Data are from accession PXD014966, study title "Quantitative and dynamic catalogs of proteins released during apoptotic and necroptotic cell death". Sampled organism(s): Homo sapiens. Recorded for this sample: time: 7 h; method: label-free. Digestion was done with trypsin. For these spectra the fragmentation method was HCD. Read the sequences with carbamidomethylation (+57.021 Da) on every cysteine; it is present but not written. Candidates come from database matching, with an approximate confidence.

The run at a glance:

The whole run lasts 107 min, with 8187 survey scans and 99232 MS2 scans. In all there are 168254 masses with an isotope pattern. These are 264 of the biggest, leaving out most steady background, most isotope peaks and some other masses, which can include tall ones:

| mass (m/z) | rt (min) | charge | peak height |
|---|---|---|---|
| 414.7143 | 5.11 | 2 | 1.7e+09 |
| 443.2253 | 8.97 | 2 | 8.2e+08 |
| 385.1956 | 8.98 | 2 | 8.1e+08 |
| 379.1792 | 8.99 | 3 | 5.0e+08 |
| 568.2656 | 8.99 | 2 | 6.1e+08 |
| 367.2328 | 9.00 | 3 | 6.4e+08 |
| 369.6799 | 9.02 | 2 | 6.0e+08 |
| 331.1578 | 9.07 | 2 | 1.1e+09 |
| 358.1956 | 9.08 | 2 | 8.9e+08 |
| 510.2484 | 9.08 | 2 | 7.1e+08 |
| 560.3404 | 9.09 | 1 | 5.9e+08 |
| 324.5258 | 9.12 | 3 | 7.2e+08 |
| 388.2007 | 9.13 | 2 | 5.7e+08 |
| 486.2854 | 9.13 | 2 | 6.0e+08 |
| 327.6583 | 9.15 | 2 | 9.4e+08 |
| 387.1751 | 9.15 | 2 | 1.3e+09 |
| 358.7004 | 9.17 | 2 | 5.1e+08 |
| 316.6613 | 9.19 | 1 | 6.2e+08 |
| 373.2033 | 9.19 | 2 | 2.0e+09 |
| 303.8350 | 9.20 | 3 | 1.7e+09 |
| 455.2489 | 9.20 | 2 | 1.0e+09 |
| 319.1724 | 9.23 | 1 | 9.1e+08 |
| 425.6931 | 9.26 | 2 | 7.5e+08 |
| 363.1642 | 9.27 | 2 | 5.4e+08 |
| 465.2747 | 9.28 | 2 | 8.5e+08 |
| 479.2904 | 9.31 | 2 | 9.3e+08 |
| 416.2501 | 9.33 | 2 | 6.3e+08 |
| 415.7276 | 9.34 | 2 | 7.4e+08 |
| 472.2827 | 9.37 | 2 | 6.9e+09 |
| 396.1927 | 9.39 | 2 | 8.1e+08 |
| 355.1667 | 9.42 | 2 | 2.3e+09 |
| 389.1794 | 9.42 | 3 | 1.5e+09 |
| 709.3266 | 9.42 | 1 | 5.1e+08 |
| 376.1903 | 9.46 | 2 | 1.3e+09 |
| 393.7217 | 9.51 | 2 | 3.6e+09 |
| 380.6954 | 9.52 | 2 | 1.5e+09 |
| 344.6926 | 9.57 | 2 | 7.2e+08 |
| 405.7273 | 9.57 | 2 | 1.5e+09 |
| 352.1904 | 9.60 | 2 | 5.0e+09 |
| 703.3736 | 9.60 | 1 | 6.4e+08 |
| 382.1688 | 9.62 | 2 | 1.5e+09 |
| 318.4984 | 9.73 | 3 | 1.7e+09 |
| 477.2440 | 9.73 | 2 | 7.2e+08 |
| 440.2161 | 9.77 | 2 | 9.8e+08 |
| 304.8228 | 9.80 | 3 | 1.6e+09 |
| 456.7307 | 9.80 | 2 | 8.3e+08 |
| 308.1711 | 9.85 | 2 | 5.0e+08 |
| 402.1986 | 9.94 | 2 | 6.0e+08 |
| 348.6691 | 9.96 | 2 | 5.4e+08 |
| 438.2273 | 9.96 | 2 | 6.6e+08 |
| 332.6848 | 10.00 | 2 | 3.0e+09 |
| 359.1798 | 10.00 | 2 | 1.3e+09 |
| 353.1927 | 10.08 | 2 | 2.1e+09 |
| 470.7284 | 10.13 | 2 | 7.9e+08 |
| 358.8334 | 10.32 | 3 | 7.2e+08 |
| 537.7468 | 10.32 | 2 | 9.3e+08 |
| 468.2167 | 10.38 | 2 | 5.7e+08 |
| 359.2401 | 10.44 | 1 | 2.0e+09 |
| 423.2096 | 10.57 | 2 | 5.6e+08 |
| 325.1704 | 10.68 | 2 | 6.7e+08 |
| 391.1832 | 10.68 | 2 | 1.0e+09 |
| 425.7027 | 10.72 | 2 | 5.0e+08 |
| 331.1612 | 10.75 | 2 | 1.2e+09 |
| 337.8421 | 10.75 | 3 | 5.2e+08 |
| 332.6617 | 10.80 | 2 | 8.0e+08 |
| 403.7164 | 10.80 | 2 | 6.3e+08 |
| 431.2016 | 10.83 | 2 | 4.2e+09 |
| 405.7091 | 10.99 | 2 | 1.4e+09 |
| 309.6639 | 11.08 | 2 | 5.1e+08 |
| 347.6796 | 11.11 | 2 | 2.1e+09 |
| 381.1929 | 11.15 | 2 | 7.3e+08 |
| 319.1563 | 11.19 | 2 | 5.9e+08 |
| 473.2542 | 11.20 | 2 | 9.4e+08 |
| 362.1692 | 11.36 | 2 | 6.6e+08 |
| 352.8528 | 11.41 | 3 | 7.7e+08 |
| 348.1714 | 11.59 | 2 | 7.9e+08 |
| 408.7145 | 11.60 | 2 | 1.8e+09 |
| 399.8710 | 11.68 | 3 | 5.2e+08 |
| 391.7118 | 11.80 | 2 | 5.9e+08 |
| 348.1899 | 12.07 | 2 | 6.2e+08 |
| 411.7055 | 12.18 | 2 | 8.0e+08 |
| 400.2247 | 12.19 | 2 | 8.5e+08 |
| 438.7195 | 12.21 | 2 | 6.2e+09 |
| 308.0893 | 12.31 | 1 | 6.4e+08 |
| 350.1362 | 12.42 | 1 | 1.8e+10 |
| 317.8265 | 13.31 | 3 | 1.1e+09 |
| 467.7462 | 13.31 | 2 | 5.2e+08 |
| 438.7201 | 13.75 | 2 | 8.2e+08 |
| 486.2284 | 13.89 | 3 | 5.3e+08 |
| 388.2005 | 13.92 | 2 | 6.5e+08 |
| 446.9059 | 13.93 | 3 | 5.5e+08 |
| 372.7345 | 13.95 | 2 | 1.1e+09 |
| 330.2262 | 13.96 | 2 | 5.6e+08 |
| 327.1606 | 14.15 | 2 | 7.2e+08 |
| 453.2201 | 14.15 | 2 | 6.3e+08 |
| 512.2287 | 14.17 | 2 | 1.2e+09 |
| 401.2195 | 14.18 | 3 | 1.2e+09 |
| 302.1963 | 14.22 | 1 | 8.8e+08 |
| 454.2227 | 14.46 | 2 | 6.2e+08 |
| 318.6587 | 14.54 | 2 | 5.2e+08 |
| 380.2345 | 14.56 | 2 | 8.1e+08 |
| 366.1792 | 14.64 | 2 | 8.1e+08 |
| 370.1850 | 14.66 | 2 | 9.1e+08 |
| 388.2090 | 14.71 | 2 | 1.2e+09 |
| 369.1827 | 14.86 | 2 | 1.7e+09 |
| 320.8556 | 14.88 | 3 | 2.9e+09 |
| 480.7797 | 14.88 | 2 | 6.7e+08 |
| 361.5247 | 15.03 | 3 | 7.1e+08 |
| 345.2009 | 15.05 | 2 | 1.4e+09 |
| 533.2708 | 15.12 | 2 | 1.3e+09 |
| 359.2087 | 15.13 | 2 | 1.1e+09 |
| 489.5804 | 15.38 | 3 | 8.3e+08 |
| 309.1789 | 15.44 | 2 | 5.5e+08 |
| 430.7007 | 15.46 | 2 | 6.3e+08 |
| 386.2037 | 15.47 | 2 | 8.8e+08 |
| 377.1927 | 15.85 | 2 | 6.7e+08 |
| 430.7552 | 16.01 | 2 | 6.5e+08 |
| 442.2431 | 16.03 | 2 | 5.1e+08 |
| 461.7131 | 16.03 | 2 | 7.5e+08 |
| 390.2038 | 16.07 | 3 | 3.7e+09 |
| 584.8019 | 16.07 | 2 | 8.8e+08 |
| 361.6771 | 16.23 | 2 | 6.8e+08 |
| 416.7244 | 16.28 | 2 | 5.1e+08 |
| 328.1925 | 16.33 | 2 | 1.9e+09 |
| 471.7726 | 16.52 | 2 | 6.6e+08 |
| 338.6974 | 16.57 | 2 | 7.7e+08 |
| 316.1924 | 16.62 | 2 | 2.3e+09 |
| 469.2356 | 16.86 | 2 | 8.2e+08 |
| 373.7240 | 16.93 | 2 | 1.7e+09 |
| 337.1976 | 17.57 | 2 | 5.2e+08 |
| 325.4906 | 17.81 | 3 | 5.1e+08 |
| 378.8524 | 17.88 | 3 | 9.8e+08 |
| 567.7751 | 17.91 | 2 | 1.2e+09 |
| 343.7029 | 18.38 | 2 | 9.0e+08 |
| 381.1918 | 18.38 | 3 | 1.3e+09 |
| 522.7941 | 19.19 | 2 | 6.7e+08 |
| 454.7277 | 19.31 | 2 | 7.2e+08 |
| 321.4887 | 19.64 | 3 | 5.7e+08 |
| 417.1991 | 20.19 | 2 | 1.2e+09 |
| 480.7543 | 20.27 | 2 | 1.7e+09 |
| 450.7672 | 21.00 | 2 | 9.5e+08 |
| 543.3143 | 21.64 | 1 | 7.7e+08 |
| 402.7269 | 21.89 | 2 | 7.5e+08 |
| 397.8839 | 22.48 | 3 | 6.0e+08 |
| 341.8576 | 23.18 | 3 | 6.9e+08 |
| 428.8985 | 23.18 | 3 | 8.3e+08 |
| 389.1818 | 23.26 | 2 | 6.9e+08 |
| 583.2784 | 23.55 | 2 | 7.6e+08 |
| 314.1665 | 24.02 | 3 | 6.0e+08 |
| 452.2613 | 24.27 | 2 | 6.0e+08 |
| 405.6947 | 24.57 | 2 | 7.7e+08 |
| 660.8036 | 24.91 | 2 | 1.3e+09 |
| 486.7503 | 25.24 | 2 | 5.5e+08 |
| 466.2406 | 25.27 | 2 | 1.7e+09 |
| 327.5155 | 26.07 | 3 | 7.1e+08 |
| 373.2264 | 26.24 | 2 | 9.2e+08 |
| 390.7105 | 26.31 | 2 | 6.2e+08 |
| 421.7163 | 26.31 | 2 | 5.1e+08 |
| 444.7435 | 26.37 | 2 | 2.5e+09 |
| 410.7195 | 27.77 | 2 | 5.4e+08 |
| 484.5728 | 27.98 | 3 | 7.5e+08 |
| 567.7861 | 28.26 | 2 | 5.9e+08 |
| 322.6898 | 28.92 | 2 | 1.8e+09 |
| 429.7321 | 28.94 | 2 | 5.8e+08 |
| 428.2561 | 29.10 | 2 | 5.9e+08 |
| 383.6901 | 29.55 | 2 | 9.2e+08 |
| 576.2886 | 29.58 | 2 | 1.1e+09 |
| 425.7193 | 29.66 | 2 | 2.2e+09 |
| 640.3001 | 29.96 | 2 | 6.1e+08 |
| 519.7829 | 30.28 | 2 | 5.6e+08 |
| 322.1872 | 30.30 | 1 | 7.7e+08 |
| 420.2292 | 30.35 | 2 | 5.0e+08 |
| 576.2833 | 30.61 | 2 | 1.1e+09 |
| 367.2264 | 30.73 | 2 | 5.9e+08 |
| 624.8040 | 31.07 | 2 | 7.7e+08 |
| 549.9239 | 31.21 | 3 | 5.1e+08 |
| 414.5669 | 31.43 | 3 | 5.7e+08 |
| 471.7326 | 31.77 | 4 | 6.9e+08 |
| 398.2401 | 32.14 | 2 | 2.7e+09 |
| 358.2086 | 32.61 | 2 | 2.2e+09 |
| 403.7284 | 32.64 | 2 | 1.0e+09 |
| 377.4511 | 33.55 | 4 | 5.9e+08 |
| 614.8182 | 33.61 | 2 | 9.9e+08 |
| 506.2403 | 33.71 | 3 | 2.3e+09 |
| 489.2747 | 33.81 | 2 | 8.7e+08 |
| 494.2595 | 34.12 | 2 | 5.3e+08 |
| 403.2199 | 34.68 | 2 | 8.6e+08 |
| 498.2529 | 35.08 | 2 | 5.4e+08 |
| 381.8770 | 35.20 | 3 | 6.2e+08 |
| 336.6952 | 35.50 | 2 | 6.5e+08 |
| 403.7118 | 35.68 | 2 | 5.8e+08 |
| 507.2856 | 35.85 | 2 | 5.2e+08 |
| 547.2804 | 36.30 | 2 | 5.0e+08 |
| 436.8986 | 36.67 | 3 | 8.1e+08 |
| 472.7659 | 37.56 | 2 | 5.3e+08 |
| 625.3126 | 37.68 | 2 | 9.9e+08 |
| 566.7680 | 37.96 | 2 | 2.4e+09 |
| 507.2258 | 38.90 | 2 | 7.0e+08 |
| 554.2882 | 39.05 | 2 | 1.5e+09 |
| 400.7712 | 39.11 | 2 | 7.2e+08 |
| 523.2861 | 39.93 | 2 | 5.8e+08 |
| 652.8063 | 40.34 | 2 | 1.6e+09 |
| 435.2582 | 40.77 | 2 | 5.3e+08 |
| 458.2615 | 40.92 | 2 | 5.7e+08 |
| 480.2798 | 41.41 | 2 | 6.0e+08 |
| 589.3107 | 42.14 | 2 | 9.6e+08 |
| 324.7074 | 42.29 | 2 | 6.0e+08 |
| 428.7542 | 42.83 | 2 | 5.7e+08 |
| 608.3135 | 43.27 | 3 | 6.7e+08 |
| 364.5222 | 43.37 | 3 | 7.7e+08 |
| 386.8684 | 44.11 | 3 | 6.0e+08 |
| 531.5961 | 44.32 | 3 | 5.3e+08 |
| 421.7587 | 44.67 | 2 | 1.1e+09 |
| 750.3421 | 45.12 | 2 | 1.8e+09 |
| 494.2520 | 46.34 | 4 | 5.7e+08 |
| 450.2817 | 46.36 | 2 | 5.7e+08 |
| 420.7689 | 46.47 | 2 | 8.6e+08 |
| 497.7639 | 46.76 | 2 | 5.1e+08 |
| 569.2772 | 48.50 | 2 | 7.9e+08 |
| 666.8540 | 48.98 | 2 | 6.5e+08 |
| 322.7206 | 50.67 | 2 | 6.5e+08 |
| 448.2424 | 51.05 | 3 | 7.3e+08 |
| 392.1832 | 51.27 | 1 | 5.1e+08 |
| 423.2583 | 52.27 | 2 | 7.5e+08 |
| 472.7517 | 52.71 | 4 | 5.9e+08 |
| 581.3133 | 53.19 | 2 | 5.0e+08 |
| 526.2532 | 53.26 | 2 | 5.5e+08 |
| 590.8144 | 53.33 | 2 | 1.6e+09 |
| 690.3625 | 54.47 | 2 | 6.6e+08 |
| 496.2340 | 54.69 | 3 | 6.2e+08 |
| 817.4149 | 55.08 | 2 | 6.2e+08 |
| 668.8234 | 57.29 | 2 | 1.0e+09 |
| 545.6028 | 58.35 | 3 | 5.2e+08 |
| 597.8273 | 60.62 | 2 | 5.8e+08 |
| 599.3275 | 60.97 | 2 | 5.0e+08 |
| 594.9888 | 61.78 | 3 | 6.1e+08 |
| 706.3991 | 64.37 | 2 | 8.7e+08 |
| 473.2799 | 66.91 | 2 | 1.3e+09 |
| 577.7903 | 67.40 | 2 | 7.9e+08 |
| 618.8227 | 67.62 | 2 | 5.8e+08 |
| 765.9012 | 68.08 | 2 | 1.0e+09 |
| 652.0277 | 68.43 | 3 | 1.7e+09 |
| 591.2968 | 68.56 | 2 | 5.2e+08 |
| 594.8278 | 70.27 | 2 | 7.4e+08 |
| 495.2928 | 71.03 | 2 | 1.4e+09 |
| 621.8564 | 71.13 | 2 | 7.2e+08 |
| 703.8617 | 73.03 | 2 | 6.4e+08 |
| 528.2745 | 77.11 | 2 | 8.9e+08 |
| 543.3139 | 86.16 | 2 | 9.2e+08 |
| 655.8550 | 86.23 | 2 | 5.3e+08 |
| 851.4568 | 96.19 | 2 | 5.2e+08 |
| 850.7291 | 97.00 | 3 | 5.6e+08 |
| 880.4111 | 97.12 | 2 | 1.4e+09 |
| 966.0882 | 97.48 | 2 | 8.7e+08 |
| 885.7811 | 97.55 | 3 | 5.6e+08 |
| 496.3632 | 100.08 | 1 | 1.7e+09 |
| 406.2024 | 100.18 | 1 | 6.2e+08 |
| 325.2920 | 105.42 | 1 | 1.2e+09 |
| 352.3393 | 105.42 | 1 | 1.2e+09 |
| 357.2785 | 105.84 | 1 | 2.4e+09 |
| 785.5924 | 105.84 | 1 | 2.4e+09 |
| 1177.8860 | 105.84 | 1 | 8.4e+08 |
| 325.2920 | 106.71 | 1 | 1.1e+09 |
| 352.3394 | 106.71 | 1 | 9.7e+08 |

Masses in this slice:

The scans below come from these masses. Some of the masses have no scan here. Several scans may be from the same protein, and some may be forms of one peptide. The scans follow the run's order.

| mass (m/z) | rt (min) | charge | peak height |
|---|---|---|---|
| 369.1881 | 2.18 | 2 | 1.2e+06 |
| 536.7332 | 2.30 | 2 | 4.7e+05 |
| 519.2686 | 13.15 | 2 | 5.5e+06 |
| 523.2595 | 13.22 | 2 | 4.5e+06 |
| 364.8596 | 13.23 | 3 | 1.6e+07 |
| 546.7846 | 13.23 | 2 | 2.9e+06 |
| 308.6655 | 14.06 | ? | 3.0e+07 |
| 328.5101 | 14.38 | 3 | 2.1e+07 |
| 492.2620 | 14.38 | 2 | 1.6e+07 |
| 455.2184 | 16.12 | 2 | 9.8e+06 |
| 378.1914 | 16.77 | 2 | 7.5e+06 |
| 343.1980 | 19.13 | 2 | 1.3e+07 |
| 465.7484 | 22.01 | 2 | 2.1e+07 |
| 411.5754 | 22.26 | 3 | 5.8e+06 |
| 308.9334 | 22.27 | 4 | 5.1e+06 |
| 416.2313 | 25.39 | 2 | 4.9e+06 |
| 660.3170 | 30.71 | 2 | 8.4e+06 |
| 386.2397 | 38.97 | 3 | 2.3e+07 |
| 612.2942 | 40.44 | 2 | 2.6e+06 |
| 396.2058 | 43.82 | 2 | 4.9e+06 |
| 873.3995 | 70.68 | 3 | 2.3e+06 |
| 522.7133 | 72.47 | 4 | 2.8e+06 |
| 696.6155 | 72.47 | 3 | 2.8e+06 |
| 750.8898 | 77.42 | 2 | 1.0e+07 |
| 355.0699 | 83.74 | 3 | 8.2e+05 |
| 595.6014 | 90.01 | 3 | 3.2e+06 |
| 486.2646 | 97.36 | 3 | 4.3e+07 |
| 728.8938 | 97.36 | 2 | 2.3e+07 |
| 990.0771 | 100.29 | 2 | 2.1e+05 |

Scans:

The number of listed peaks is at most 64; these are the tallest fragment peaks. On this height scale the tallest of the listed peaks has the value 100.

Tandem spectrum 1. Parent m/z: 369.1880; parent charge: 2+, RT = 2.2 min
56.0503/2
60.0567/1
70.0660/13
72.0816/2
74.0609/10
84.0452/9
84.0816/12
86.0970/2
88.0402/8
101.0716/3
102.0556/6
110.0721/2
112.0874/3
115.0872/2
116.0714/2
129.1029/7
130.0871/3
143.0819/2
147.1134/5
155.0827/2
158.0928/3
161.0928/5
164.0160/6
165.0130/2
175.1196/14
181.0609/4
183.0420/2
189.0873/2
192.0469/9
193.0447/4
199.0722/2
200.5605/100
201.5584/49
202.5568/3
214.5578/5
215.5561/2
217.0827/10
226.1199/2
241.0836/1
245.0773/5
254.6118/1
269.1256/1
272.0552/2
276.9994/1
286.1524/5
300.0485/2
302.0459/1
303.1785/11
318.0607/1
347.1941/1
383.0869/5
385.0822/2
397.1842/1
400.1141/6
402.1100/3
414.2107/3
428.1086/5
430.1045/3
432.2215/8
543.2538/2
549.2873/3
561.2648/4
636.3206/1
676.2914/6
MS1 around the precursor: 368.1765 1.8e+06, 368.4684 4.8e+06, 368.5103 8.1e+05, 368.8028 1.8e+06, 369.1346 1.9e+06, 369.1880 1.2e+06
What it could be: {"TSTTAEK": "good"}
From: ATP-dependent RNA helicase DDX19A (DDX19A, Q9NUU7)
Peak annotations: {"y1": 147.1134, "y3": 347.1941, "y5": 549.2873, "y6": 636.3206, "b2": 189.0873, "y1-H2O": 129.1029, "y1-NH3": 130.0871, "a1": 74.0609, "a2": 161.0928, "immonium E-H2O": 84.0452, "immonium K-NH3": 84.0816, "immonium E": 102.0556}

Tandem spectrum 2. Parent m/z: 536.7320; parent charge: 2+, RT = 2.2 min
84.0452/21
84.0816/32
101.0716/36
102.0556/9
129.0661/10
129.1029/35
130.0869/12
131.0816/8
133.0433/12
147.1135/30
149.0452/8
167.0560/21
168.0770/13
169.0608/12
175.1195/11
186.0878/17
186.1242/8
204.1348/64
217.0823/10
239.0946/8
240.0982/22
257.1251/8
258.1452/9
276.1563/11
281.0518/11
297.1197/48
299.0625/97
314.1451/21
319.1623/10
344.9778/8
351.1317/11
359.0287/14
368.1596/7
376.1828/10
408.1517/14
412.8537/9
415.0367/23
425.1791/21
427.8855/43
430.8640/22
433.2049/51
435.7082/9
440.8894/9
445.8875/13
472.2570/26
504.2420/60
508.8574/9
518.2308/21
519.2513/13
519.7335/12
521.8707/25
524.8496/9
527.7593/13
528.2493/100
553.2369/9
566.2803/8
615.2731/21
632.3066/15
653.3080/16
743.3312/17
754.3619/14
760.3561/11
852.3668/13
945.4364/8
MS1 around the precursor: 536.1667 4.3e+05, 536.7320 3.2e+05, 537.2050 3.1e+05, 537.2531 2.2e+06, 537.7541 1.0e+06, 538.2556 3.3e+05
What it could be: {"ASCTSSTSGSK": "good"}
From: Glycogen [starch] synthase, muscle (GYS1, P13807)
Peak annotations: {"y1": 147.1135, "y6": 566.2803, "y7": 653.3080, "y8": 754.3619, "y1-H2O": 129.1029, "y1-NH3": 130.0869, "a2": 131.0816, "immonium K-NH3": 84.0816, "immonium C(cam)": 133.0433}
Another precursor seems to contribute: QGQQQAGGDGK, charge 2, m/z 537.25; its peaks: b2 186.0878, y2 204.1348, b3 314.1451, y3 319.1623, y4 376.1828, y5 433.2049, y6 504.2420, y8 760.3561, y10 945.4364

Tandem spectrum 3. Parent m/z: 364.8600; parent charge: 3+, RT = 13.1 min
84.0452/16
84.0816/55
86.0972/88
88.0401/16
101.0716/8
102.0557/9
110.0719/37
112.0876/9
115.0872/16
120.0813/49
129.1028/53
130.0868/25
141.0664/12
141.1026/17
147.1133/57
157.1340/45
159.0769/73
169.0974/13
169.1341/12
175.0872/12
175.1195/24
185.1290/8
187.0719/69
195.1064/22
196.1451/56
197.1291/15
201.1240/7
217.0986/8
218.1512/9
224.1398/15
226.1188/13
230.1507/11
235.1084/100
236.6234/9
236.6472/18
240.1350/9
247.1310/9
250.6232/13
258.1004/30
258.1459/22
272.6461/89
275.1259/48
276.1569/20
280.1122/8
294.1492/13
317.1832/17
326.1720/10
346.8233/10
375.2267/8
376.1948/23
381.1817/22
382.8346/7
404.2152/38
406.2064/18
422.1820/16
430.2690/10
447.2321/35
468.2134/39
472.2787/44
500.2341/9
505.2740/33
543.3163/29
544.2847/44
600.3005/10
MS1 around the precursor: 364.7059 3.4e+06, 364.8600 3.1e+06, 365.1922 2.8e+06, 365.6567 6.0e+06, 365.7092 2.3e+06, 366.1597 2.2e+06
What it could be: {"HHPQVLSM(ox)K": "firm"}
From: Bifunctional purine biosynthesis protein ATIC (ATIC, P31939)
Peak annotations: {"y1": 147.1133, "y2": 294.1492, "y3": 381.1817, "b2": 275.1259, "b4": 500.2341, "b4^2": 250.6232, "y1-H2O": 129.1028, "y1-NH3": 130.0868, "y2-CH4SO": 230.1507, "y3-CH4SO": 317.1832, "y4-CH4SO": 430.2690, "a2": 247.1310, "immonium Q-NH3": 84.0452, "immonium K-NH3": 84.0816, "immonium L/I": 86.0972, "immonium Q": 101.0716, "immonium H": 110.0719}

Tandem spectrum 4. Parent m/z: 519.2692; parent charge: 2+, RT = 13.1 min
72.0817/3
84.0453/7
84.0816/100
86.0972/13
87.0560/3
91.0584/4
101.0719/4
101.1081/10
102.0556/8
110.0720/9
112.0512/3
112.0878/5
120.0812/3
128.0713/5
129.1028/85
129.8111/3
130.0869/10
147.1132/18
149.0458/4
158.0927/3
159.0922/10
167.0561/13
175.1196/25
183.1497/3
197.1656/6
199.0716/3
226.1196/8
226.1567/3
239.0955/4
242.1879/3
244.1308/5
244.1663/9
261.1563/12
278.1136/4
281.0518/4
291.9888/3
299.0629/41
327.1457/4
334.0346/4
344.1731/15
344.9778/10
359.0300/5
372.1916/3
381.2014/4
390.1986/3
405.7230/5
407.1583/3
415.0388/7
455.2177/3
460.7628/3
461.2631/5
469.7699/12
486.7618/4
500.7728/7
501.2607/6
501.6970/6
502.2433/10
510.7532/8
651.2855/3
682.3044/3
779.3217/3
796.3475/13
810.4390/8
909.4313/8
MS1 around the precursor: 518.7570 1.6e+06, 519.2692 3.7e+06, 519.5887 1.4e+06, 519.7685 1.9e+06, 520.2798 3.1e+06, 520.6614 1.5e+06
What it could be: {"KLNYEENK": "firm"}
From: Structural maintenance of chromosomes protein 2 (SMC2, O95347)
Peak annotations: {"y1": 147.1132, "y2": 261.1563, "y3": 390.1986, "y5": 682.3044, "y6": 796.3475, "y7": 909.4313, "y7^2": 455.2177, "b2": 242.1879, "y1-H2O": 129.1028, "y1-NH3": 130.0869, "y2-NH3": 244.1308, "y3-H2O": 372.1916, "y6-NH3": 779.3217, "a1": 101.1081, "p-NH3^2": 510.7532, "immonium E-H2O": 84.0453, "immonium K-NH3": 84.0816, "immonium L/I": 86.0972, "immonium N": 87.0560, "immonium E": 102.0556}

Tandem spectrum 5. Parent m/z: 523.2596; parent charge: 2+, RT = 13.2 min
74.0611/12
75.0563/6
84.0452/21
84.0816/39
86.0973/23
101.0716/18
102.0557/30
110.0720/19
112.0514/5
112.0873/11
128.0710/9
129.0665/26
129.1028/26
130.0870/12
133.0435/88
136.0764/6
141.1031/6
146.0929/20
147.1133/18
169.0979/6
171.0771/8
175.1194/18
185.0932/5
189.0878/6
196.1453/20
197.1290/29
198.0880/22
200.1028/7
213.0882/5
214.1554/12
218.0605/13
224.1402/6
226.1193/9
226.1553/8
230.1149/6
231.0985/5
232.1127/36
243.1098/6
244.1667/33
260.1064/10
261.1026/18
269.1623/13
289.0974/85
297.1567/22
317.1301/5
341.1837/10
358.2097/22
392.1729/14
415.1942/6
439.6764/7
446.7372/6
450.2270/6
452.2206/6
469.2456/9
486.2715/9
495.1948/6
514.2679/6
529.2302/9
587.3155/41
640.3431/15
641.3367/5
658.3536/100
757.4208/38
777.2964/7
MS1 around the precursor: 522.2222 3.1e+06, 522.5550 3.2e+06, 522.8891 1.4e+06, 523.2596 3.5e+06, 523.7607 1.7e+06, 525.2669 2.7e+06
What it could be: {"AGCVATQNPK": "firm"}
From: C-myc promoter-binding protein (DENND4A, Q7Z401)
Peak annotations: {"y1": 147.1133, "y2": 244.1667, "y3": 358.2097, "y4": 486.2715, "y5": 587.3155, "y6": 658.3536, "y7": 757.4208, "b2": 129.0665, "b3": 289.0974, "y1-H2O": 129.1028, "y1-NH3": 130.0870, "y2-H2O": 226.1553, "y3-NH3": 341.1837, "y4-NH3": 469.2456, "y6-H2O": 640.3431, "y8-H2O^2": 450.2270, "a2": 101.0716, "a3": 261.1026, "internal GC": 218.0605, "internal TQ": 230.1149, "internal CV-CO": 232.1127, "internal QN": 243.1098, "internal CV": 260.1064, "internal GCV": 317.1301, "internal ATQN": 415.1942, "immonium T": 74.0611, "immonium Q-NH3": 84.0452, "immonium K-NH3": 84.0816, "immonium C(cam)": 133.0435}

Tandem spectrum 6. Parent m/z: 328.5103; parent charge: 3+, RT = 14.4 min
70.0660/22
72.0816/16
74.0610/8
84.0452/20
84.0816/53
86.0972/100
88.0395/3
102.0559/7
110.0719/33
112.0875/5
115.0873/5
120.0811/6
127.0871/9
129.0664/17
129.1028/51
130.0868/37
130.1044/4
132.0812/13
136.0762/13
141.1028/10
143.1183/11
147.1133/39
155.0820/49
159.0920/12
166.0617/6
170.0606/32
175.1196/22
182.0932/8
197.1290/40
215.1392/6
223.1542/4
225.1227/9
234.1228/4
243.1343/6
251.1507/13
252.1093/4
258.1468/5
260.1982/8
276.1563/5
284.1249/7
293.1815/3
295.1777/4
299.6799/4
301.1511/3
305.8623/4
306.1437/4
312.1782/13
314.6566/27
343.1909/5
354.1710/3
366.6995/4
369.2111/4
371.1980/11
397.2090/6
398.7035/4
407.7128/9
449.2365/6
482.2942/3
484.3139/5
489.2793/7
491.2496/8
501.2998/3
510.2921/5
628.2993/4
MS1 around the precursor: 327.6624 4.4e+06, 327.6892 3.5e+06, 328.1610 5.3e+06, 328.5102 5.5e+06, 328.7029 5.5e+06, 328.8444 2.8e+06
What it could be: {"EILHNTEK": "firm"}
From: Leucine-rich repeat flightless-interacting protein 1 (LRRFIP1, Q32MZ4)
Peak annotations: {"y1": 147.1133, "y1^2": 74.0610, "y2": 276.1563, "y4": 491.2496, "y5": 628.2993, "y5^2": 314.6566, "y6^2": 371.1980, "b2": 243.1343, "y1-H2O": 129.1028, "y1-NH3": 130.0868, "y2-H2O": 258.1468, "y5-NH3^2": 306.1437, "b2-H2O": 225.1227, "a1": 102.0559, "a2": 215.1392, "immonium E-H2O": 84.0452, "immonium K-NH3": 84.0816, "immonium L/I": 86.0972, "immonium H": 110.0719, "y1-H2O M+1": 130.1044}

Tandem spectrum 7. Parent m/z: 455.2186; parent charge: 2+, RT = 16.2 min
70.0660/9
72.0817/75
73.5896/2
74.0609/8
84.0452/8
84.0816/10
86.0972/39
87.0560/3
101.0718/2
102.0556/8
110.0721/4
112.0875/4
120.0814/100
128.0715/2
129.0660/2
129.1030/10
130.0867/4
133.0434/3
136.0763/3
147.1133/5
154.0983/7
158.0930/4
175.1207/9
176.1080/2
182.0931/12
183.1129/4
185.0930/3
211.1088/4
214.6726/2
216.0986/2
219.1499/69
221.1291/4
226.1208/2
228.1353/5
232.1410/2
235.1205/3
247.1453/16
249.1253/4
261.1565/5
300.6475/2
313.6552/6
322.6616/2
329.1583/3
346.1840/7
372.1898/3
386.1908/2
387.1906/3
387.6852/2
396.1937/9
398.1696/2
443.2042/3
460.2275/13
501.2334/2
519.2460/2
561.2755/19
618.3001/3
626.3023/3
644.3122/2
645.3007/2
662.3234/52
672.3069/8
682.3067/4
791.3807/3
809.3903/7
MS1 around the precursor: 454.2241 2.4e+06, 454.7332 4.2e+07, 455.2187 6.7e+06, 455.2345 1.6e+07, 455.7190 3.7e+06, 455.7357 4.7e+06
Compared with scan 4, the neutral mass is about 128.10 Da lighter. Shared peaks include that scan's y1, y2 and y5.
What it could be: {"LNYEENK": "good"}
From: Structural maintenance of chromosomes protein 2 (SMC2, O95347)
Peak annotations: {"y1": 147.1133, "y2": 261.1565, "y4": 519.2460, "y5": 682.3067, "b2": 228.1353, "y1-H2O": 129.1030, "y1-NH3": 130.0867, "y3-H2O": 372.1898, "y4-H2O": 501.2334, "b2-NH3": 211.1088, "immonium E-H2O": 84.0452, "immonium K-NH3": 84.0816, "immonium L/I": 86.0972, "immonium N": 87.0560, "immonium E": 102.0556, "immonium Y": 136.0763}

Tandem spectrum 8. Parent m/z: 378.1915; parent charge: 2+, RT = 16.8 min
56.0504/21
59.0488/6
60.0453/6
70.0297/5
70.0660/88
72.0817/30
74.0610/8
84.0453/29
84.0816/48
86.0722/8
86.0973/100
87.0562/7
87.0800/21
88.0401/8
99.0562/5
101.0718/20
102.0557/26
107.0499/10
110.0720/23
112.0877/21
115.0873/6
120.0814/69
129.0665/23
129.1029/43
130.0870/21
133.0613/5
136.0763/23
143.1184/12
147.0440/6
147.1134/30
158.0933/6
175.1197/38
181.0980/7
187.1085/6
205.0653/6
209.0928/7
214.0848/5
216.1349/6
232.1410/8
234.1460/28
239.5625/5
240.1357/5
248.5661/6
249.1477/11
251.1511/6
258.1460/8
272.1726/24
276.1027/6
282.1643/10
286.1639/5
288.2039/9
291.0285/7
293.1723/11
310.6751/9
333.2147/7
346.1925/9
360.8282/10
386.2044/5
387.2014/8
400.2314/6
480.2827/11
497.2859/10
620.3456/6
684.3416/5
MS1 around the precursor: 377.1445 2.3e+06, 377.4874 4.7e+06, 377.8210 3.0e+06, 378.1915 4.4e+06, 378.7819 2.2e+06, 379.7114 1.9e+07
What it could be: {"AGM(ox)FVSK": "firm"}
From: Methionine--tRNA ligase, cytoplasmic (MARS1, P56192)
Peak annotations: {"y1": 147.1134, "y2": 234.1460, "y3": 333.2147, "y4": 480.2827, "y6": 684.3416, "b2": 129.0665, "b3": 276.1027, "y1-H2O": 129.1029, "y1-NH3": 130.0870, "y2-H2O": 216.1349, "y6-CH4SO": 620.3456, "a2": 101.0718, "p-CH4SO^2": 346.1925, "immonium S": 60.0453, "immonium V": 72.0817, "immonium K-NH3": 84.0816, "immonium F": 120.0814}

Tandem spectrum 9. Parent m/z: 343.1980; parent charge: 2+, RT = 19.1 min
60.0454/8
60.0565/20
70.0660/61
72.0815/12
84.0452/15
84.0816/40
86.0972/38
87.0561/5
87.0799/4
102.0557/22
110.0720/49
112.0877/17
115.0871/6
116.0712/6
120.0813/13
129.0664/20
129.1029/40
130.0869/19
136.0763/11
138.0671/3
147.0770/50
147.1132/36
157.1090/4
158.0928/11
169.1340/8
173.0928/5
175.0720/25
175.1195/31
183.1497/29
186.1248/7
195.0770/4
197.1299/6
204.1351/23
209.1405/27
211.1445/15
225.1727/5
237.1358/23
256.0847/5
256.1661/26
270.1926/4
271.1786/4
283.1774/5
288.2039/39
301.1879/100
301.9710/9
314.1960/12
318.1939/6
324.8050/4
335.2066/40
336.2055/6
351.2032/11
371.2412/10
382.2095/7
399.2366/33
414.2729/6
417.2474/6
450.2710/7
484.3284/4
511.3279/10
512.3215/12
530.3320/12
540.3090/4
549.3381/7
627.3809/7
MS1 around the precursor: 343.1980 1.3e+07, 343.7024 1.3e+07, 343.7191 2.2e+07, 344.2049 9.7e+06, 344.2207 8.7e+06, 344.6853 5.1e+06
What it could be: {"SSPLPGK": "firm"}
From: Sister chromatid cohesion protein PDS5 homolog B (PDS5B, Q9NTI5) (or a close relative)
Peak annotations: {"y1": 147.1132, "y2": 204.1351, "y3": 301.1879, "y4": 414.2729, "y5": 511.3279, "y5^2": 256.1661, "b2": 175.0720, "y1-H2O": 129.1029, "y1-NH3": 130.0869, "y2-H2O": 186.1248, "y3-H2O": 283.1774, "a1": 60.0454, "a2": 147.0770, "immonium P": 70.0660, "immonium K-NH3": 84.0816, "immonium L/I": 86.0972}

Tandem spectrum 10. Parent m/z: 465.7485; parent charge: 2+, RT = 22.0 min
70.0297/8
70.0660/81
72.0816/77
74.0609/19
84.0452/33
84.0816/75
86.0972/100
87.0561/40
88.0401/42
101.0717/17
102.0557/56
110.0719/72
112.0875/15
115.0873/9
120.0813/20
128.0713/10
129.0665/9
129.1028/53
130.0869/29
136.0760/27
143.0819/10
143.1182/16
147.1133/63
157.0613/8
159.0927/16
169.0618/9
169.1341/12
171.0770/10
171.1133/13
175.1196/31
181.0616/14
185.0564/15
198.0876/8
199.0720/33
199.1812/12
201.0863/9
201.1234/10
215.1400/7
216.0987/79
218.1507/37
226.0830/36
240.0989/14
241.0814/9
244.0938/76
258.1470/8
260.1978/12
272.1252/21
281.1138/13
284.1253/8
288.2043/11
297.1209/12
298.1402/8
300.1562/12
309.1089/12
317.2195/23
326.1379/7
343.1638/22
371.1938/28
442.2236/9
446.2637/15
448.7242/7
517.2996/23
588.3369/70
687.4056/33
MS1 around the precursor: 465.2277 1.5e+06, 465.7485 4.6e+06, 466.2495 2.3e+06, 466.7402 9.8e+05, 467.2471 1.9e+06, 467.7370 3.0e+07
What it could be: {"NEVAAEVAK": "firm"}
From: Methionine--tRNA ligase, cytoplasmic (MARS1, P56192)
Peak annotations: {"y1": 147.1133, "y2": 218.1507, "y3": 317.2195, "y4": 446.2637, "y5": 517.2996, "y6": 588.3369, "y7": 687.4056, "b2": 244.0938, "b3": 343.1638, "y1-H2O": 129.1028, "y1-NH3": 130.0869, "y2-NH3": 201.1234, "b2-H2O": 226.0830, "b3-NH3": 326.1379, "a1": 87.0561, "a2": 216.0987, "internal AAE": 272.1252, "internal EVA": 300.1562, "internal EVAA": 371.1938, "immonium V": 72.0816, "immonium E-H2O": 84.0452, "immonium K-NH3": 84.0816, "immonium E": 102.0557}

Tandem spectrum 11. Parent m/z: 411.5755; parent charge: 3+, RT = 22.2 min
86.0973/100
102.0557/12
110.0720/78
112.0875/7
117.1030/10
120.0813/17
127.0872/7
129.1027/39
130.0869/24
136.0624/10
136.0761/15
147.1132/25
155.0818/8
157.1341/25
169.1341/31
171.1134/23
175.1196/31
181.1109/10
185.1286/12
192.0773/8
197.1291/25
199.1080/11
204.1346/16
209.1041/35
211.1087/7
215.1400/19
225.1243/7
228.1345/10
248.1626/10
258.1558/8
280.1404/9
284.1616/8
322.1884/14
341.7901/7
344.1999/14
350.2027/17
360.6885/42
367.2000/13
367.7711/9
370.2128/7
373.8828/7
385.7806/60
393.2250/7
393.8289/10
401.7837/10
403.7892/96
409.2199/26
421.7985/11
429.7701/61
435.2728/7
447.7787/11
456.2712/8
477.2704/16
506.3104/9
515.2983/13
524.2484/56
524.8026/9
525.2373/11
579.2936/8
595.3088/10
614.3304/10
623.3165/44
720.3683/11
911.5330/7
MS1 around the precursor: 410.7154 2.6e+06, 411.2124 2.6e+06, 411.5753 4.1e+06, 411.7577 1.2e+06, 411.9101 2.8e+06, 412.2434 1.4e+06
What it could be: {"LAHALLHTQTK": "firm"}
From: Rab3 GTPase-activating protein non-catalytic subunit (RAB3GAP2, Q9H2M9)
Peak annotations: {"y1": 147.1132, "y2": 248.1626, "y4": 477.2704, "y5": 614.3304, "y8": 911.5330, "y8^2": 456.2712, "y9^2": 524.8026, "y9^3": 350.2027, "y10^3": 373.8828, "b2": 185.1286, "b3": 322.1884, "b4": 393.2250, "b5": 506.3104, "y1-H2O": 129.1027, "y1-NH3": 130.0869, "a2": 157.1341, "internal AHA": 280.1404, "internal HALL": 435.2728, "immonium L/I": 86.0973, "immonium H": 110.0720}
Another precursor seems to contribute: TPVDYAR, charge 2, m/z 411.21; its peaks: y1 175.1196, b2 199.1080, y3 409.2199, y4 524.2484, y5 623.3165, y6 720.3683

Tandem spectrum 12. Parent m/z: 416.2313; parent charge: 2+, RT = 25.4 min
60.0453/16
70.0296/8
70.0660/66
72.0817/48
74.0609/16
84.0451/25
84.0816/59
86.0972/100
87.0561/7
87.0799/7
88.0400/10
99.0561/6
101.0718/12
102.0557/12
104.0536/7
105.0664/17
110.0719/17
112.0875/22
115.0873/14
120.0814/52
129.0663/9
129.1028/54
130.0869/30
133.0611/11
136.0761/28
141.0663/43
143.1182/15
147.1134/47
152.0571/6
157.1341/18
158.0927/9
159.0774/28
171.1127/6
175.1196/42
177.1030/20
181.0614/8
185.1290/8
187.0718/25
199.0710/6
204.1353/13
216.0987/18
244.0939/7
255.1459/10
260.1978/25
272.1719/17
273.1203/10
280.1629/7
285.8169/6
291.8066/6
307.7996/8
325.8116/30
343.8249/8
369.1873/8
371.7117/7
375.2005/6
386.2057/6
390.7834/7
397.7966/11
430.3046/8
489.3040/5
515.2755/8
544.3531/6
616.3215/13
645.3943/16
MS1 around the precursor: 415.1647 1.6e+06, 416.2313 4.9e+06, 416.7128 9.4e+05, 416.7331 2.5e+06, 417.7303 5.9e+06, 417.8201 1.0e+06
What it could be: {"ADTNGIIK": "firm"}
From: ATP-dependent RNA helicase DDX19A (DDX19A, Q9NUU7)
Peak annotations: {"y1": 147.1134, "y2": 260.1978, "y4": 430.3046, "y5": 544.3531, "y6": 645.3943, "b2": 187.0718, "y1-H2O": 129.1028, "y1-NH3": 130.0869, "y7-H2O^2": 371.7117, "a2": 159.0774, "internal TNG": 273.1203, "internal TNGI": 386.2057, "immonium T": 74.0609, "immonium K-NH3": 84.0816, "immonium L/I": 86.0972, "immonium N": 87.0561, "immonium D": 88.0400}

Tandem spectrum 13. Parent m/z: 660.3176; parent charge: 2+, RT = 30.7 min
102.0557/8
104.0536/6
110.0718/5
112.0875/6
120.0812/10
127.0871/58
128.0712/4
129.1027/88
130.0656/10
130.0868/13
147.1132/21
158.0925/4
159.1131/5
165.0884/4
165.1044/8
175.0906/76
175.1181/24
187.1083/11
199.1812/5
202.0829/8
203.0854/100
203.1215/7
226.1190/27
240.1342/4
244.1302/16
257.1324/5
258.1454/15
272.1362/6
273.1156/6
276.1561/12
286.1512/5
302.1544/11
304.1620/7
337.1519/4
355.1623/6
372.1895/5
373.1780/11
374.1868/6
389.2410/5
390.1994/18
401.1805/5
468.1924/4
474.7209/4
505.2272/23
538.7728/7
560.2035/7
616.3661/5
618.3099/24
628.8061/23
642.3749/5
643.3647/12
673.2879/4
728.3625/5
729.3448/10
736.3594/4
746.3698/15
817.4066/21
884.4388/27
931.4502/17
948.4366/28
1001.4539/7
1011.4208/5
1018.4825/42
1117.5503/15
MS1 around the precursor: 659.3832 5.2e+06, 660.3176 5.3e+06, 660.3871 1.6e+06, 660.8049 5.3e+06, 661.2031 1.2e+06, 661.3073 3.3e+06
What it could be: {"AMVSNAQLDNEK": "firm"}
From: Leucine-rich repeat flightless-interacting protein 1 (LRRFIP1, Q32MZ4) (or a close relative)
Peak annotations: {"y1": 147.1132, "y2": 276.1561, "y3": 390.1994, "y4": 505.2272, "y5": 618.3099, "y6": 746.3698, "y7": 817.4066, "y8": 931.4502, "y9": 1018.4825, "y10": 1117.5503, "b2": 203.0854, "b3": 302.1544, "y1-H2O": 129.1027, "y1-NH3": 130.0868, "y2-H2O": 258.1454, "y3-H2O": 372.1895, "y6-H2O": 728.3625, "y6-NH3": 729.3448, "y9-NH3": 1001.4539, "a2": 175.0906, "internal VS-CO": 159.1131, "internal VS": 187.1083, "internal SN": 202.0829, "internal SNAQ": 401.1805, "immonium E": 102.0557, "immonium M": 104.0536}

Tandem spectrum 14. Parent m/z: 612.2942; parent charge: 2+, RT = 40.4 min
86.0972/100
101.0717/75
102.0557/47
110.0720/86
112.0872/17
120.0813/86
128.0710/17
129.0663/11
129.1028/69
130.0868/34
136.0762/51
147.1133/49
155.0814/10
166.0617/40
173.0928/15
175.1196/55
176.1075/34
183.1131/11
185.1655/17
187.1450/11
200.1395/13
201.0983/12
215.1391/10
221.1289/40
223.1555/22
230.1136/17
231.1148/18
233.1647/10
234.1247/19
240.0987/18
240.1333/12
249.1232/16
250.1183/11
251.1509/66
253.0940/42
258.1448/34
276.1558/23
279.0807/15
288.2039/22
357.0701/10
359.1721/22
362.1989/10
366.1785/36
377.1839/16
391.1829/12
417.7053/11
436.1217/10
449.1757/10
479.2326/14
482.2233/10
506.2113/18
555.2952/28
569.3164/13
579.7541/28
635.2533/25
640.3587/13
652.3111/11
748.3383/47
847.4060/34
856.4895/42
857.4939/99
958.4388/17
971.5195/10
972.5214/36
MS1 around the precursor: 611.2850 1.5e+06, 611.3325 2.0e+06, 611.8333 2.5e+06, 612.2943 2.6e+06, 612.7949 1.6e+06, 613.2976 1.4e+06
What it could be: {"FTQVLEDDEK": "firm"}
From: Sister chromatid cohesion protein PDS5 homolog B (PDS5B, Q9NTI5)
Peak annotations: {"y1": 147.1133, "y2": 276.1558, "y3": 391.1829, "y4": 506.2113, "y5": 635.2533, "y6": 748.3383, "y7": 847.4060, "b2": 249.1232, "b3": 377.1839, "y1-H2O": 129.1028, "y1-NH3": 130.0868, "y2-H2O": 258.1448, "y8-NH3": 958.4388, "y8-H2O^2": 479.2326, "b2-H2O": 231.1148, "b3-H2O": 359.1721, "a2": 221.1289, "immonium L/I": 86.0972, "immonium Q": 101.0717, "immonium E": 102.0557, "immonium F": 120.0813}

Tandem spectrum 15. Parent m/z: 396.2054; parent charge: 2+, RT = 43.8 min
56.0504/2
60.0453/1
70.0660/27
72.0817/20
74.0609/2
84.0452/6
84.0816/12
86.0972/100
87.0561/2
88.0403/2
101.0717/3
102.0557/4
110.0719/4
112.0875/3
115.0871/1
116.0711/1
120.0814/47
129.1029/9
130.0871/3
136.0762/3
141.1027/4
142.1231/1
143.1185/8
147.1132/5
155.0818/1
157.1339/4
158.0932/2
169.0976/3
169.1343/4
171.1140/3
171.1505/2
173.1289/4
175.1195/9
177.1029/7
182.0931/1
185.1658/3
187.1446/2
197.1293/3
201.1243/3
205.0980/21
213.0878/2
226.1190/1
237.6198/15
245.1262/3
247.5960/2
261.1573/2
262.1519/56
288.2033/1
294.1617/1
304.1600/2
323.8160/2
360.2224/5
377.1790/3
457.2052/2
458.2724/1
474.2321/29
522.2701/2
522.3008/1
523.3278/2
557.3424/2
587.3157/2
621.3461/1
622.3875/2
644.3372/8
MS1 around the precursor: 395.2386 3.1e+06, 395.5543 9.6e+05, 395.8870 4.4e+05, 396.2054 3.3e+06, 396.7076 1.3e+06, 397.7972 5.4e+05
What it could be: {"FGLPDSR": "firm"}
From: Rab3 GTPase-activating protein non-catalytic subunit (RAB3GAP2, Q9H2M9)
Peak annotations: {"y1": 175.1195, "y2": 262.1519, "y3": 377.1790, "y4": 474.2321, "y4^2": 237.6198, "y5": 587.3157, "y5^2": 294.1617, "y6": 644.3372, "b2": 205.0980, "y1-NH3": 158.0932, "y2-NH3": 245.1262, "y4-NH3": 457.2052, "a2": 177.1029, "internal GL-CO": 143.1185, "internal GL": 171.1140, "internal PD": 213.0878, "immonium S": 60.0453, "immonium P": 70.0660, "immonium L/I": 86.0972, "immonium D": 88.0403, "immonium R-NH3": 112.0875, "immonium F": 120.0814}

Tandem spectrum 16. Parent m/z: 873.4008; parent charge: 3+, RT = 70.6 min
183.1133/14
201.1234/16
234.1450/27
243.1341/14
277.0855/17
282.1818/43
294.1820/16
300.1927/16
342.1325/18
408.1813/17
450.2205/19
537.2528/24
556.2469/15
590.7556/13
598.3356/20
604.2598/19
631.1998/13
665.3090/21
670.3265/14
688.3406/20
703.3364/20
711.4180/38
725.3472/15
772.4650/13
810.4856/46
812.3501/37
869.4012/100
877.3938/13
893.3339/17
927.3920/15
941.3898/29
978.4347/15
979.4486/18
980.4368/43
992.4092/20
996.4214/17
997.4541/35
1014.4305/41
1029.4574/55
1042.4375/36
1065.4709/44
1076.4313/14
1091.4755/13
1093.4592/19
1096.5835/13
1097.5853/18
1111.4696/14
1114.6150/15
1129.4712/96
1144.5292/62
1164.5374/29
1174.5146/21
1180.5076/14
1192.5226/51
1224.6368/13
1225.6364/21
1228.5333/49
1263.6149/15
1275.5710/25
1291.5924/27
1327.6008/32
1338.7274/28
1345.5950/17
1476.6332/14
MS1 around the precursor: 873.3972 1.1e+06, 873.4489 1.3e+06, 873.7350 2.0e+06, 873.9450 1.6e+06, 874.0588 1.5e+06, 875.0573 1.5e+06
What it could be: {"VTVVCEPEDYVVVSTEM(ox)QSSESK": "firm"}
From: Bifunctional purine biosynthesis protein ATIC (ATIC, P31939)
Peak annotations: {"y2": 234.1450, "y4": 450.2205, "y5": 537.2528, "y6": 665.3090, "y7": 812.3501, "y8": 941.3898, "y9": 1042.4375, "y10": 1129.4712, "y11": 1228.5333, "y12": 1327.6008, "b2": 201.1234, "b3": 300.1927, "b6": 688.3406, "b9": 1029.4574, "b10": 1192.5226, "b11": 1291.5924, "y8-CH4SO": 877.3938, "y9-CH4SO": 978.4347, "y10-CH4SO": 1065.4709, "y10-H2O": 1111.4696, "y11-CH4SO": 1164.5374, "y12-CH4SO": 1263.6149, "b2-H2O": 183.1133, "b3-H2O": 282.1818, "b6-H2O": 670.3265, "b10-H2O": 1174.5146, "internal PED": 342.1325, "internal PEDYV": 604.2598, "internal PEDYVV": 703.3364}

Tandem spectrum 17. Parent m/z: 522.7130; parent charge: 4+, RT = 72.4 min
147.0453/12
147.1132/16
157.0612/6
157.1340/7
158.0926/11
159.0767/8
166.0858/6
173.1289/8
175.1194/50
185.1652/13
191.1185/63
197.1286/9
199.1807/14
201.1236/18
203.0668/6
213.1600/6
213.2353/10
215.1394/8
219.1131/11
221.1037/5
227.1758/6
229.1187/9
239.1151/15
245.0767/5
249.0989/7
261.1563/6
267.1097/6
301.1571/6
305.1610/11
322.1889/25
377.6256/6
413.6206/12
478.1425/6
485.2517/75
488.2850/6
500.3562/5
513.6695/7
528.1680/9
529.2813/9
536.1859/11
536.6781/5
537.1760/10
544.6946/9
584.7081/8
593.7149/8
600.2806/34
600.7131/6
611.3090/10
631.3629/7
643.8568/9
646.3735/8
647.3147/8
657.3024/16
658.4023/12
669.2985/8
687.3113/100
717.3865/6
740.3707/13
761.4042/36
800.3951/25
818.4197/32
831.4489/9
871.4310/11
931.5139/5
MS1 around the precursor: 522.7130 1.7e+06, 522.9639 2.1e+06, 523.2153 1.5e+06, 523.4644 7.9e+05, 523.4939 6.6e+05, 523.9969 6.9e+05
What it could be: {"AFTHTAQYDEAISDYFR plus an iron(III) ion in place of three protons (+52.911 Da), site not determined": "good"}
From: Bifunctional purine biosynthesis protein ATIC (ATIC, P31939)
Peak annotations: {"y1": 175.1194, "y2": 322.1889, "y3": 485.2517, "y4": 600.2806, "y5": 687.3113, "y6": 800.3951, "y7": 871.4310, "y9^2": 584.7081, "b2": 219.1131, "y1-NH3": 158.0926, "y2-NH3": 305.1610, "y5-H2O": 669.2985, "a2": 191.1185, "internal IS-CO": 173.1289, "internal IS": 201.1236, "internal SD": 203.0668, "internal TH-H2O": 221.1037, "internal TH": 239.1151}

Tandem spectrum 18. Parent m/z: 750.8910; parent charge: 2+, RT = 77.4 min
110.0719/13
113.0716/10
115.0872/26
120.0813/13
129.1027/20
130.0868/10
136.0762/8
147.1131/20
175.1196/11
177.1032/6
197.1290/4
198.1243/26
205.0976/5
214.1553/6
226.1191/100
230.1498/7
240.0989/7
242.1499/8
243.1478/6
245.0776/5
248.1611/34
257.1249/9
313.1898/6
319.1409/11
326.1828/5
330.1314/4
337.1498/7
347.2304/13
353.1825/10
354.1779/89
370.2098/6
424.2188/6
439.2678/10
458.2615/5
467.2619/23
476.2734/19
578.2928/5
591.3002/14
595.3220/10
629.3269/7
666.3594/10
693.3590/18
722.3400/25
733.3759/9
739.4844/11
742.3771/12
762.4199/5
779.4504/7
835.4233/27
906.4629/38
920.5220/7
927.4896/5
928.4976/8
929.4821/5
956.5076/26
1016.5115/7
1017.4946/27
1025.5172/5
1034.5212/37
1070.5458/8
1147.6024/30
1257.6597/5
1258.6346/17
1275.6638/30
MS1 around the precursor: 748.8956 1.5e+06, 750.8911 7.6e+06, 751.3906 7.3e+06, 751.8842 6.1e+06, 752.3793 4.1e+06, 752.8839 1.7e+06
What it could be: {"PQQIQALMDEVTK": "firm"}
From: Methionine--tRNA ligase, cytoplasmic (MARS1, P56192)
Peak annotations: {"y1": 147.1131, "y2": 248.1611, "y3": 347.2304, "y4": 476.2734, "y5": 591.3002, "y6": 722.3400, "y7": 835.4233, "y8": 906.4629, "y9": 1034.5212, "y10": 1147.6024, "y11": 1275.6638, "b2": 226.1191, "b3": 354.1779, "b4": 467.2619, "b5": 595.3220, "b6": 666.3594, "b7": 779.4504, "b9": 1025.5172, "y1-H2O": 129.1027, "y1-NH3": 130.0868, "y2-H2O": 230.1498, "y4-H2O": 458.2615, "y9-H2O": 1016.5115, "y9-NH3": 1017.4946, "y11-H2O": 1257.6597, "y11-NH3": 1258.6346, "y11-H2O^2": 629.3269, "y12-H2O^2": 693.3590, "b3-NH3": 337.1498, "b5-NH3": 578.2928, "b7-NH3": 762.4199, "a2": 198.1243, "a3": 326.1828, "a4": 439.2678, "p-NH3^2": 742.3771, "internal QI-CO": 214.1553, "internal QI": 242.1499, "internal DE": 245.0776, "internal QQ": 257.1249, "internal IQA": 313.1898, "internal QQI": 370.2098}

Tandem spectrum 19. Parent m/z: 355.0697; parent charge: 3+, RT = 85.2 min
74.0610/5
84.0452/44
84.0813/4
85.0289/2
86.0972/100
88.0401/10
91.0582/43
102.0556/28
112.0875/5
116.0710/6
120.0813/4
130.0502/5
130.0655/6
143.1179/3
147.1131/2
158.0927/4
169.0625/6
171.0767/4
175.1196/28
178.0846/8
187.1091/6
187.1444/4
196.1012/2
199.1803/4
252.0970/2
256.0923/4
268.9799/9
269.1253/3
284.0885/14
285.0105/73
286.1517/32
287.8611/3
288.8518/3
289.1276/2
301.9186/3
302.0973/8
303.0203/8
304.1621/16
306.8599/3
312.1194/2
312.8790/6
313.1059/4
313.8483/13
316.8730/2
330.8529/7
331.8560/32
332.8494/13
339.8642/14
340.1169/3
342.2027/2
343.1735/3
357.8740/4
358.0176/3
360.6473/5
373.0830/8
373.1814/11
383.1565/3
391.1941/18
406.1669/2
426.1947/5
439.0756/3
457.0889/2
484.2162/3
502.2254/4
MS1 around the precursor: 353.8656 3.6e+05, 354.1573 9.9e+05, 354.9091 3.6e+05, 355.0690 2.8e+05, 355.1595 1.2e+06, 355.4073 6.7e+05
What it could be: none found

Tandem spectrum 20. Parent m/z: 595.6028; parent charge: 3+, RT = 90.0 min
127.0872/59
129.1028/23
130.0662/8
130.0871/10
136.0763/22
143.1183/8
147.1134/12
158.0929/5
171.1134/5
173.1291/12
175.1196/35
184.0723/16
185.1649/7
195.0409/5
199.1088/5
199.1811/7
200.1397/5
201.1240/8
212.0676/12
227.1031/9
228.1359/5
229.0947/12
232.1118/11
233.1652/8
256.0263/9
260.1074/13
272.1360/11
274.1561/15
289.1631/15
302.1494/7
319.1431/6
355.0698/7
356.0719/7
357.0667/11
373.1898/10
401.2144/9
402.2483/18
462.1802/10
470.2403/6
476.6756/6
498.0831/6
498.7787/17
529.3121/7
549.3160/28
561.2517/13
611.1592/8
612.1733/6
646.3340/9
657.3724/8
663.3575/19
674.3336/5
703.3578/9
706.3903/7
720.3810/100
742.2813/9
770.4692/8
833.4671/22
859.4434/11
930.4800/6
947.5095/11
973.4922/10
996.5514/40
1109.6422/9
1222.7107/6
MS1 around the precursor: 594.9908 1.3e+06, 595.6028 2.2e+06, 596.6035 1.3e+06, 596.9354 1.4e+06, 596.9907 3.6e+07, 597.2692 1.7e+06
What it could be: {"NNSELLNNLGNFINR plus an iron(III) ion in place of three protons (+52.911 Da), site not determined": "good"}
From: Methionine--tRNA ligase, cytoplasmic (MARS1, P56192)
Peak annotations: {"y1": 175.1196, "y2": 289.1631, "y3": 402.2483, "y4": 549.3160, "y5": 663.3575, "y6": 720.3810, "y7": 833.4671, "y8": 947.5095, "b2": 229.0947, "b4": 498.0831, "y1-NH3": 158.0929, "y2-NH3": 272.1360, "y5-NH3": 646.3340, "y6-NH3": 703.3578, "y8-NH3": 930.4800, "b2-NH3": 212.0676, "internal GNF": 319.1431}

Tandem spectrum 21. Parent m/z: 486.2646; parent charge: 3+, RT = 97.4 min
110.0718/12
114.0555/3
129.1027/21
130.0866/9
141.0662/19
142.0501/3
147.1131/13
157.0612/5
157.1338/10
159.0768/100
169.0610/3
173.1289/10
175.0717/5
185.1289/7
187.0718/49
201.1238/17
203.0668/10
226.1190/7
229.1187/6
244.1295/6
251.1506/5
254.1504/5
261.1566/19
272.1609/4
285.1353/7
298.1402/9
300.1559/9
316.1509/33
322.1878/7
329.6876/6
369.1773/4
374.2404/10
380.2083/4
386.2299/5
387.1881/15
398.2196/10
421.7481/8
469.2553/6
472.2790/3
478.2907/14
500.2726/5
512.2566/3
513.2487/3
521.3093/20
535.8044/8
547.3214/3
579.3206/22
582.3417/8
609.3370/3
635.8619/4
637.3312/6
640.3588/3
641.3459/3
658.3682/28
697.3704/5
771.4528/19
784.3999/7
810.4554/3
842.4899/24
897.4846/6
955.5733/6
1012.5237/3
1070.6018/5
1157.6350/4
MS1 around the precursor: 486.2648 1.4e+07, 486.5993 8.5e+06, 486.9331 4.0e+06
What it could be: {"DALSDLALHFLNK": "firm"}
From: T-complex protein 1 subunit delta (CCT4, P50991)
Peak annotations: {"y1": 147.1131, "y2": 261.1566, "y3": 374.2404, "y4": 521.3093, "y5": 658.3682, "y5^2": 329.6876, "y6": 771.4528, "y6^2": 386.2299, "y7": 842.4899, "y7^2": 421.7481, "y8": 955.5733, "y8^2": 478.2907, "y9": 1070.6018, "y9^2": 535.8044, "y10": 1157.6350, "y10^2": 579.3206, "y11^2": 635.8619, "b2": 187.0718, "b3": 300.1559, "b4": 387.1881, "y1-H2O": 129.1027, "y1-NH3": 130.0866, "y2-NH3": 244.1295, "y5-NH3": 641.3459, "b2-H2O": 169.0610, "b4-H2O": 369.1773, "a2": 159.0768, "a3": 272.1609, "internal AL-CO": 157.1338, "internal LS-CO": 173.1289, "internal SD-CO": 175.0717, "internal AL": 185.1289, "internal LS": 201.1238, "internal SD": 203.0668, "internal DL": 229.1187, "internal LH": 251.1506, "internal HF": 285.1353, "internal LSD-H2O": 298.1402, "internal LSD": 316.1509, "internal ALH": 322.1878, "internal LHF": 398.2196, "internal ALHF": 469.2553, "immonium H": 110.0718}

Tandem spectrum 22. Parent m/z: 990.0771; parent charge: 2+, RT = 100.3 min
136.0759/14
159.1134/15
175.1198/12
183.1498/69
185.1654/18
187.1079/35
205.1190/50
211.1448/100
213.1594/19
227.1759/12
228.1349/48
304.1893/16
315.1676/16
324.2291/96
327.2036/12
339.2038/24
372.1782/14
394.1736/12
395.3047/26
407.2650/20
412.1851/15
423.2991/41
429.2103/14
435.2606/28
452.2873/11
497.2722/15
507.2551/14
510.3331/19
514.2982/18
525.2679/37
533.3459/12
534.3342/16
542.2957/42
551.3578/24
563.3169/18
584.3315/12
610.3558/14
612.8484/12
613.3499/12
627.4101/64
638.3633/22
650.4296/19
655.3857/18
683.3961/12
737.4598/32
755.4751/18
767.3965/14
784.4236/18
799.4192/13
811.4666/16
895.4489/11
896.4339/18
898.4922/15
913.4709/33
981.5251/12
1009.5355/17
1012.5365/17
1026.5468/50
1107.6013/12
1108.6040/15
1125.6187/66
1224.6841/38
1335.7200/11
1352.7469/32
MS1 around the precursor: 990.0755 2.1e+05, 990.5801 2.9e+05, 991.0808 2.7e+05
What it could be: {"GGISNILEELVVQPLLVSV": "firm"}
From: T-complex protein 1 subunit delta (CCT4, P50991)
Peak annotations: {"y2": 205.1190, "y3": 304.1893, "y6": 627.4101, "y7": 755.4751, "b3": 228.1349, "b4": 315.1676, "b5": 429.2103, "b6": 542.2957, "b7": 655.3857, "b8": 784.4236, "b9": 913.4709, "b10": 1026.5468, "b11": 1125.6187, "b12": 1224.6841, "b13": 1352.7469, "y2-H2O": 187.1079, "y7-H2O": 737.4598, "b5-NH3": 412.1851, "b6-NH3": 525.2679, "b8-NH3": 767.3965, "b9-H2O": 895.4489, "b9-NH3": 896.4339, "b11-H2O": 1107.6013, "b13-NH3": 1335.7200, "a6": 514.2982, "internal PL-CO": 183.1498, "internal LV-CO": 185.1654, "internal PL": 211.1448, "internal LV": 213.1594, "internal IL": 227.1759, "internal PLL": 324.2291, "internal VVQ": 327.2036, "internal QPL": 339.2038, "internal LEE": 372.1782, "internal PLLV": 423.2991, "internal QPLL": 452.2873, "internal PLLVS": 510.3331, "b11-H2O M+1": 1108.6040}

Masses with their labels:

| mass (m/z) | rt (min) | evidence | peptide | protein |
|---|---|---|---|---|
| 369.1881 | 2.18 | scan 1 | TSTTAEK | DDX19A |
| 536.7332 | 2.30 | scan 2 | ASCTSSTSGSK | GYS1 |
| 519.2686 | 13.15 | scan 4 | KLNYEENK | SMC2 |
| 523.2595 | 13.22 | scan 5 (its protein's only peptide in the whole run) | AGCVATQNPK | DENND4A (rests on one peptide) |
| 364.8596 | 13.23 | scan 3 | HHPQVLSM(ox)K | ATIC |
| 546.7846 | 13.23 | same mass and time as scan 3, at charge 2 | HHPQVLSM(ox)K | ATIC |
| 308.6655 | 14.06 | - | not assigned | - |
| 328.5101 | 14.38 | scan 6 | EILHNTEK | LRRFIP1 |
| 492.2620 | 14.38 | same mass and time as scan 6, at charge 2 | EILHNTEK | LRRFIP1 |
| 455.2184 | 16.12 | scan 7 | LNYEENK | SMC2 |
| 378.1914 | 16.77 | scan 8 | AGM(ox)FVSK | MARS1 |
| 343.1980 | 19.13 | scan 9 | SSPLPGK | PDS5B (or a close relative) |
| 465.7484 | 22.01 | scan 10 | NEVAAEVAK | MARS1 |
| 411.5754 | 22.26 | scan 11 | LAHALLHTQTK | RAB3GAP2 |
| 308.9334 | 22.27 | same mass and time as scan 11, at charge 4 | LAHALLHTQTK | RAB3GAP2 |
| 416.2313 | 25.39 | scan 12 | ADTNGIIK | DDX19A |
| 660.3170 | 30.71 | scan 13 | AMVSNAQLDNEK | LRRFIP1 (or a close relative) |
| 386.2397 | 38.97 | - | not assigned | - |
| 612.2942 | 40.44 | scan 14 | FTQVLEDDEK | PDS5B |
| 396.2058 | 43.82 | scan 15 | FGLPDSR | RAB3GAP2 |
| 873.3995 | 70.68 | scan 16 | VTVVCEPEDYVVVSTEM(ox)QSSESK | ATIC |
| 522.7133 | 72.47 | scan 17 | AFTHTAQYDEAISDYFR, carrying an iron(III) ion in place of three protons (+52.911 Da) at an undetermined site | ATIC |
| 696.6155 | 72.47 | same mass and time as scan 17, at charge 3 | AFTHTAQYDEAISDYFR, carrying an iron(III) ion in place of three protons (+52.911 Da) at an undetermined site | ATIC |
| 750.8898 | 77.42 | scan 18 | PQQIQALMDEVTK | MARS1 |
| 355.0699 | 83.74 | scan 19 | not assigned | - |
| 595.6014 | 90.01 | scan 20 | NNSELLNNLGNFINR with an iron(III) ion in place of three protons (+52.911 Da) (unlocalised) | MARS1 |
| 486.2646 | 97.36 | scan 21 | DALSDLALHFLNK | CCT4 |
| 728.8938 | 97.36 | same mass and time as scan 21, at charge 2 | DALSDLALHFLNK | CCT4 |
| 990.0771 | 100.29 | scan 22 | GGISNILEELVVQPLLVSV | CCT4 |

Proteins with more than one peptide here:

- Scans 1 and 12: 2 peptides of ATP-dependent RNA helicase DDX19A (DDX19A, Q9NUU7). These scans cover residues 32-46 of its 478 residues.
- Scans 3, 16 and 17: 3 peptides of Bifunctional purine biosynthesis protein ATIC (ATIC, P31939). These scans cover residues 142-164, 178-194 and 469-477 of its 592 residues.
- Scans 4 and 7: 2 peptides of Structural maintenance of chromosomes protein 2 (SMC2, O95347). These scans cover residues 467-474 of its 1197 residues.
- Scans 6 and 13: 2 peptides of Leucine-rich repeat flightless-interacting protein 1 (LRRFIP1, Q32MZ4). These scans cover residues 174-185 and 316-323 of its 808 residues. 1 of the peptides could also come from a close relative.
- Scans 8, 10, 18 and 20: 4 peptides of Methionine--tRNA ligase, cytoplasmic (MARS1, P56192). These scans cover residues 642-663, 839-851 and 867-875 of its 900 residues.
- Scans 9 and 14: 2 peptides of Sister chromatid cohesion protein PDS5 homolog B (PDS5B, Q9NTI5). These scans cover residues 549-558 and 1190-1196 of its 1447 residues. 1 of the peptides could also come from a close relative.
- Scans 11 and 15: 2 peptides of Rab3 GTPase-activating protein non-catalytic subunit (RAB3GAP2, Q9H2M9). These scans cover residues 378-384 and 1312-1322 of its 1393 residues.
- Scans 21 and 22: 2 peptides of T-complex protein 1 subunit delta (CCT4, P50991). These scans cover residues 307-319 and 498-516 of its 539 residues.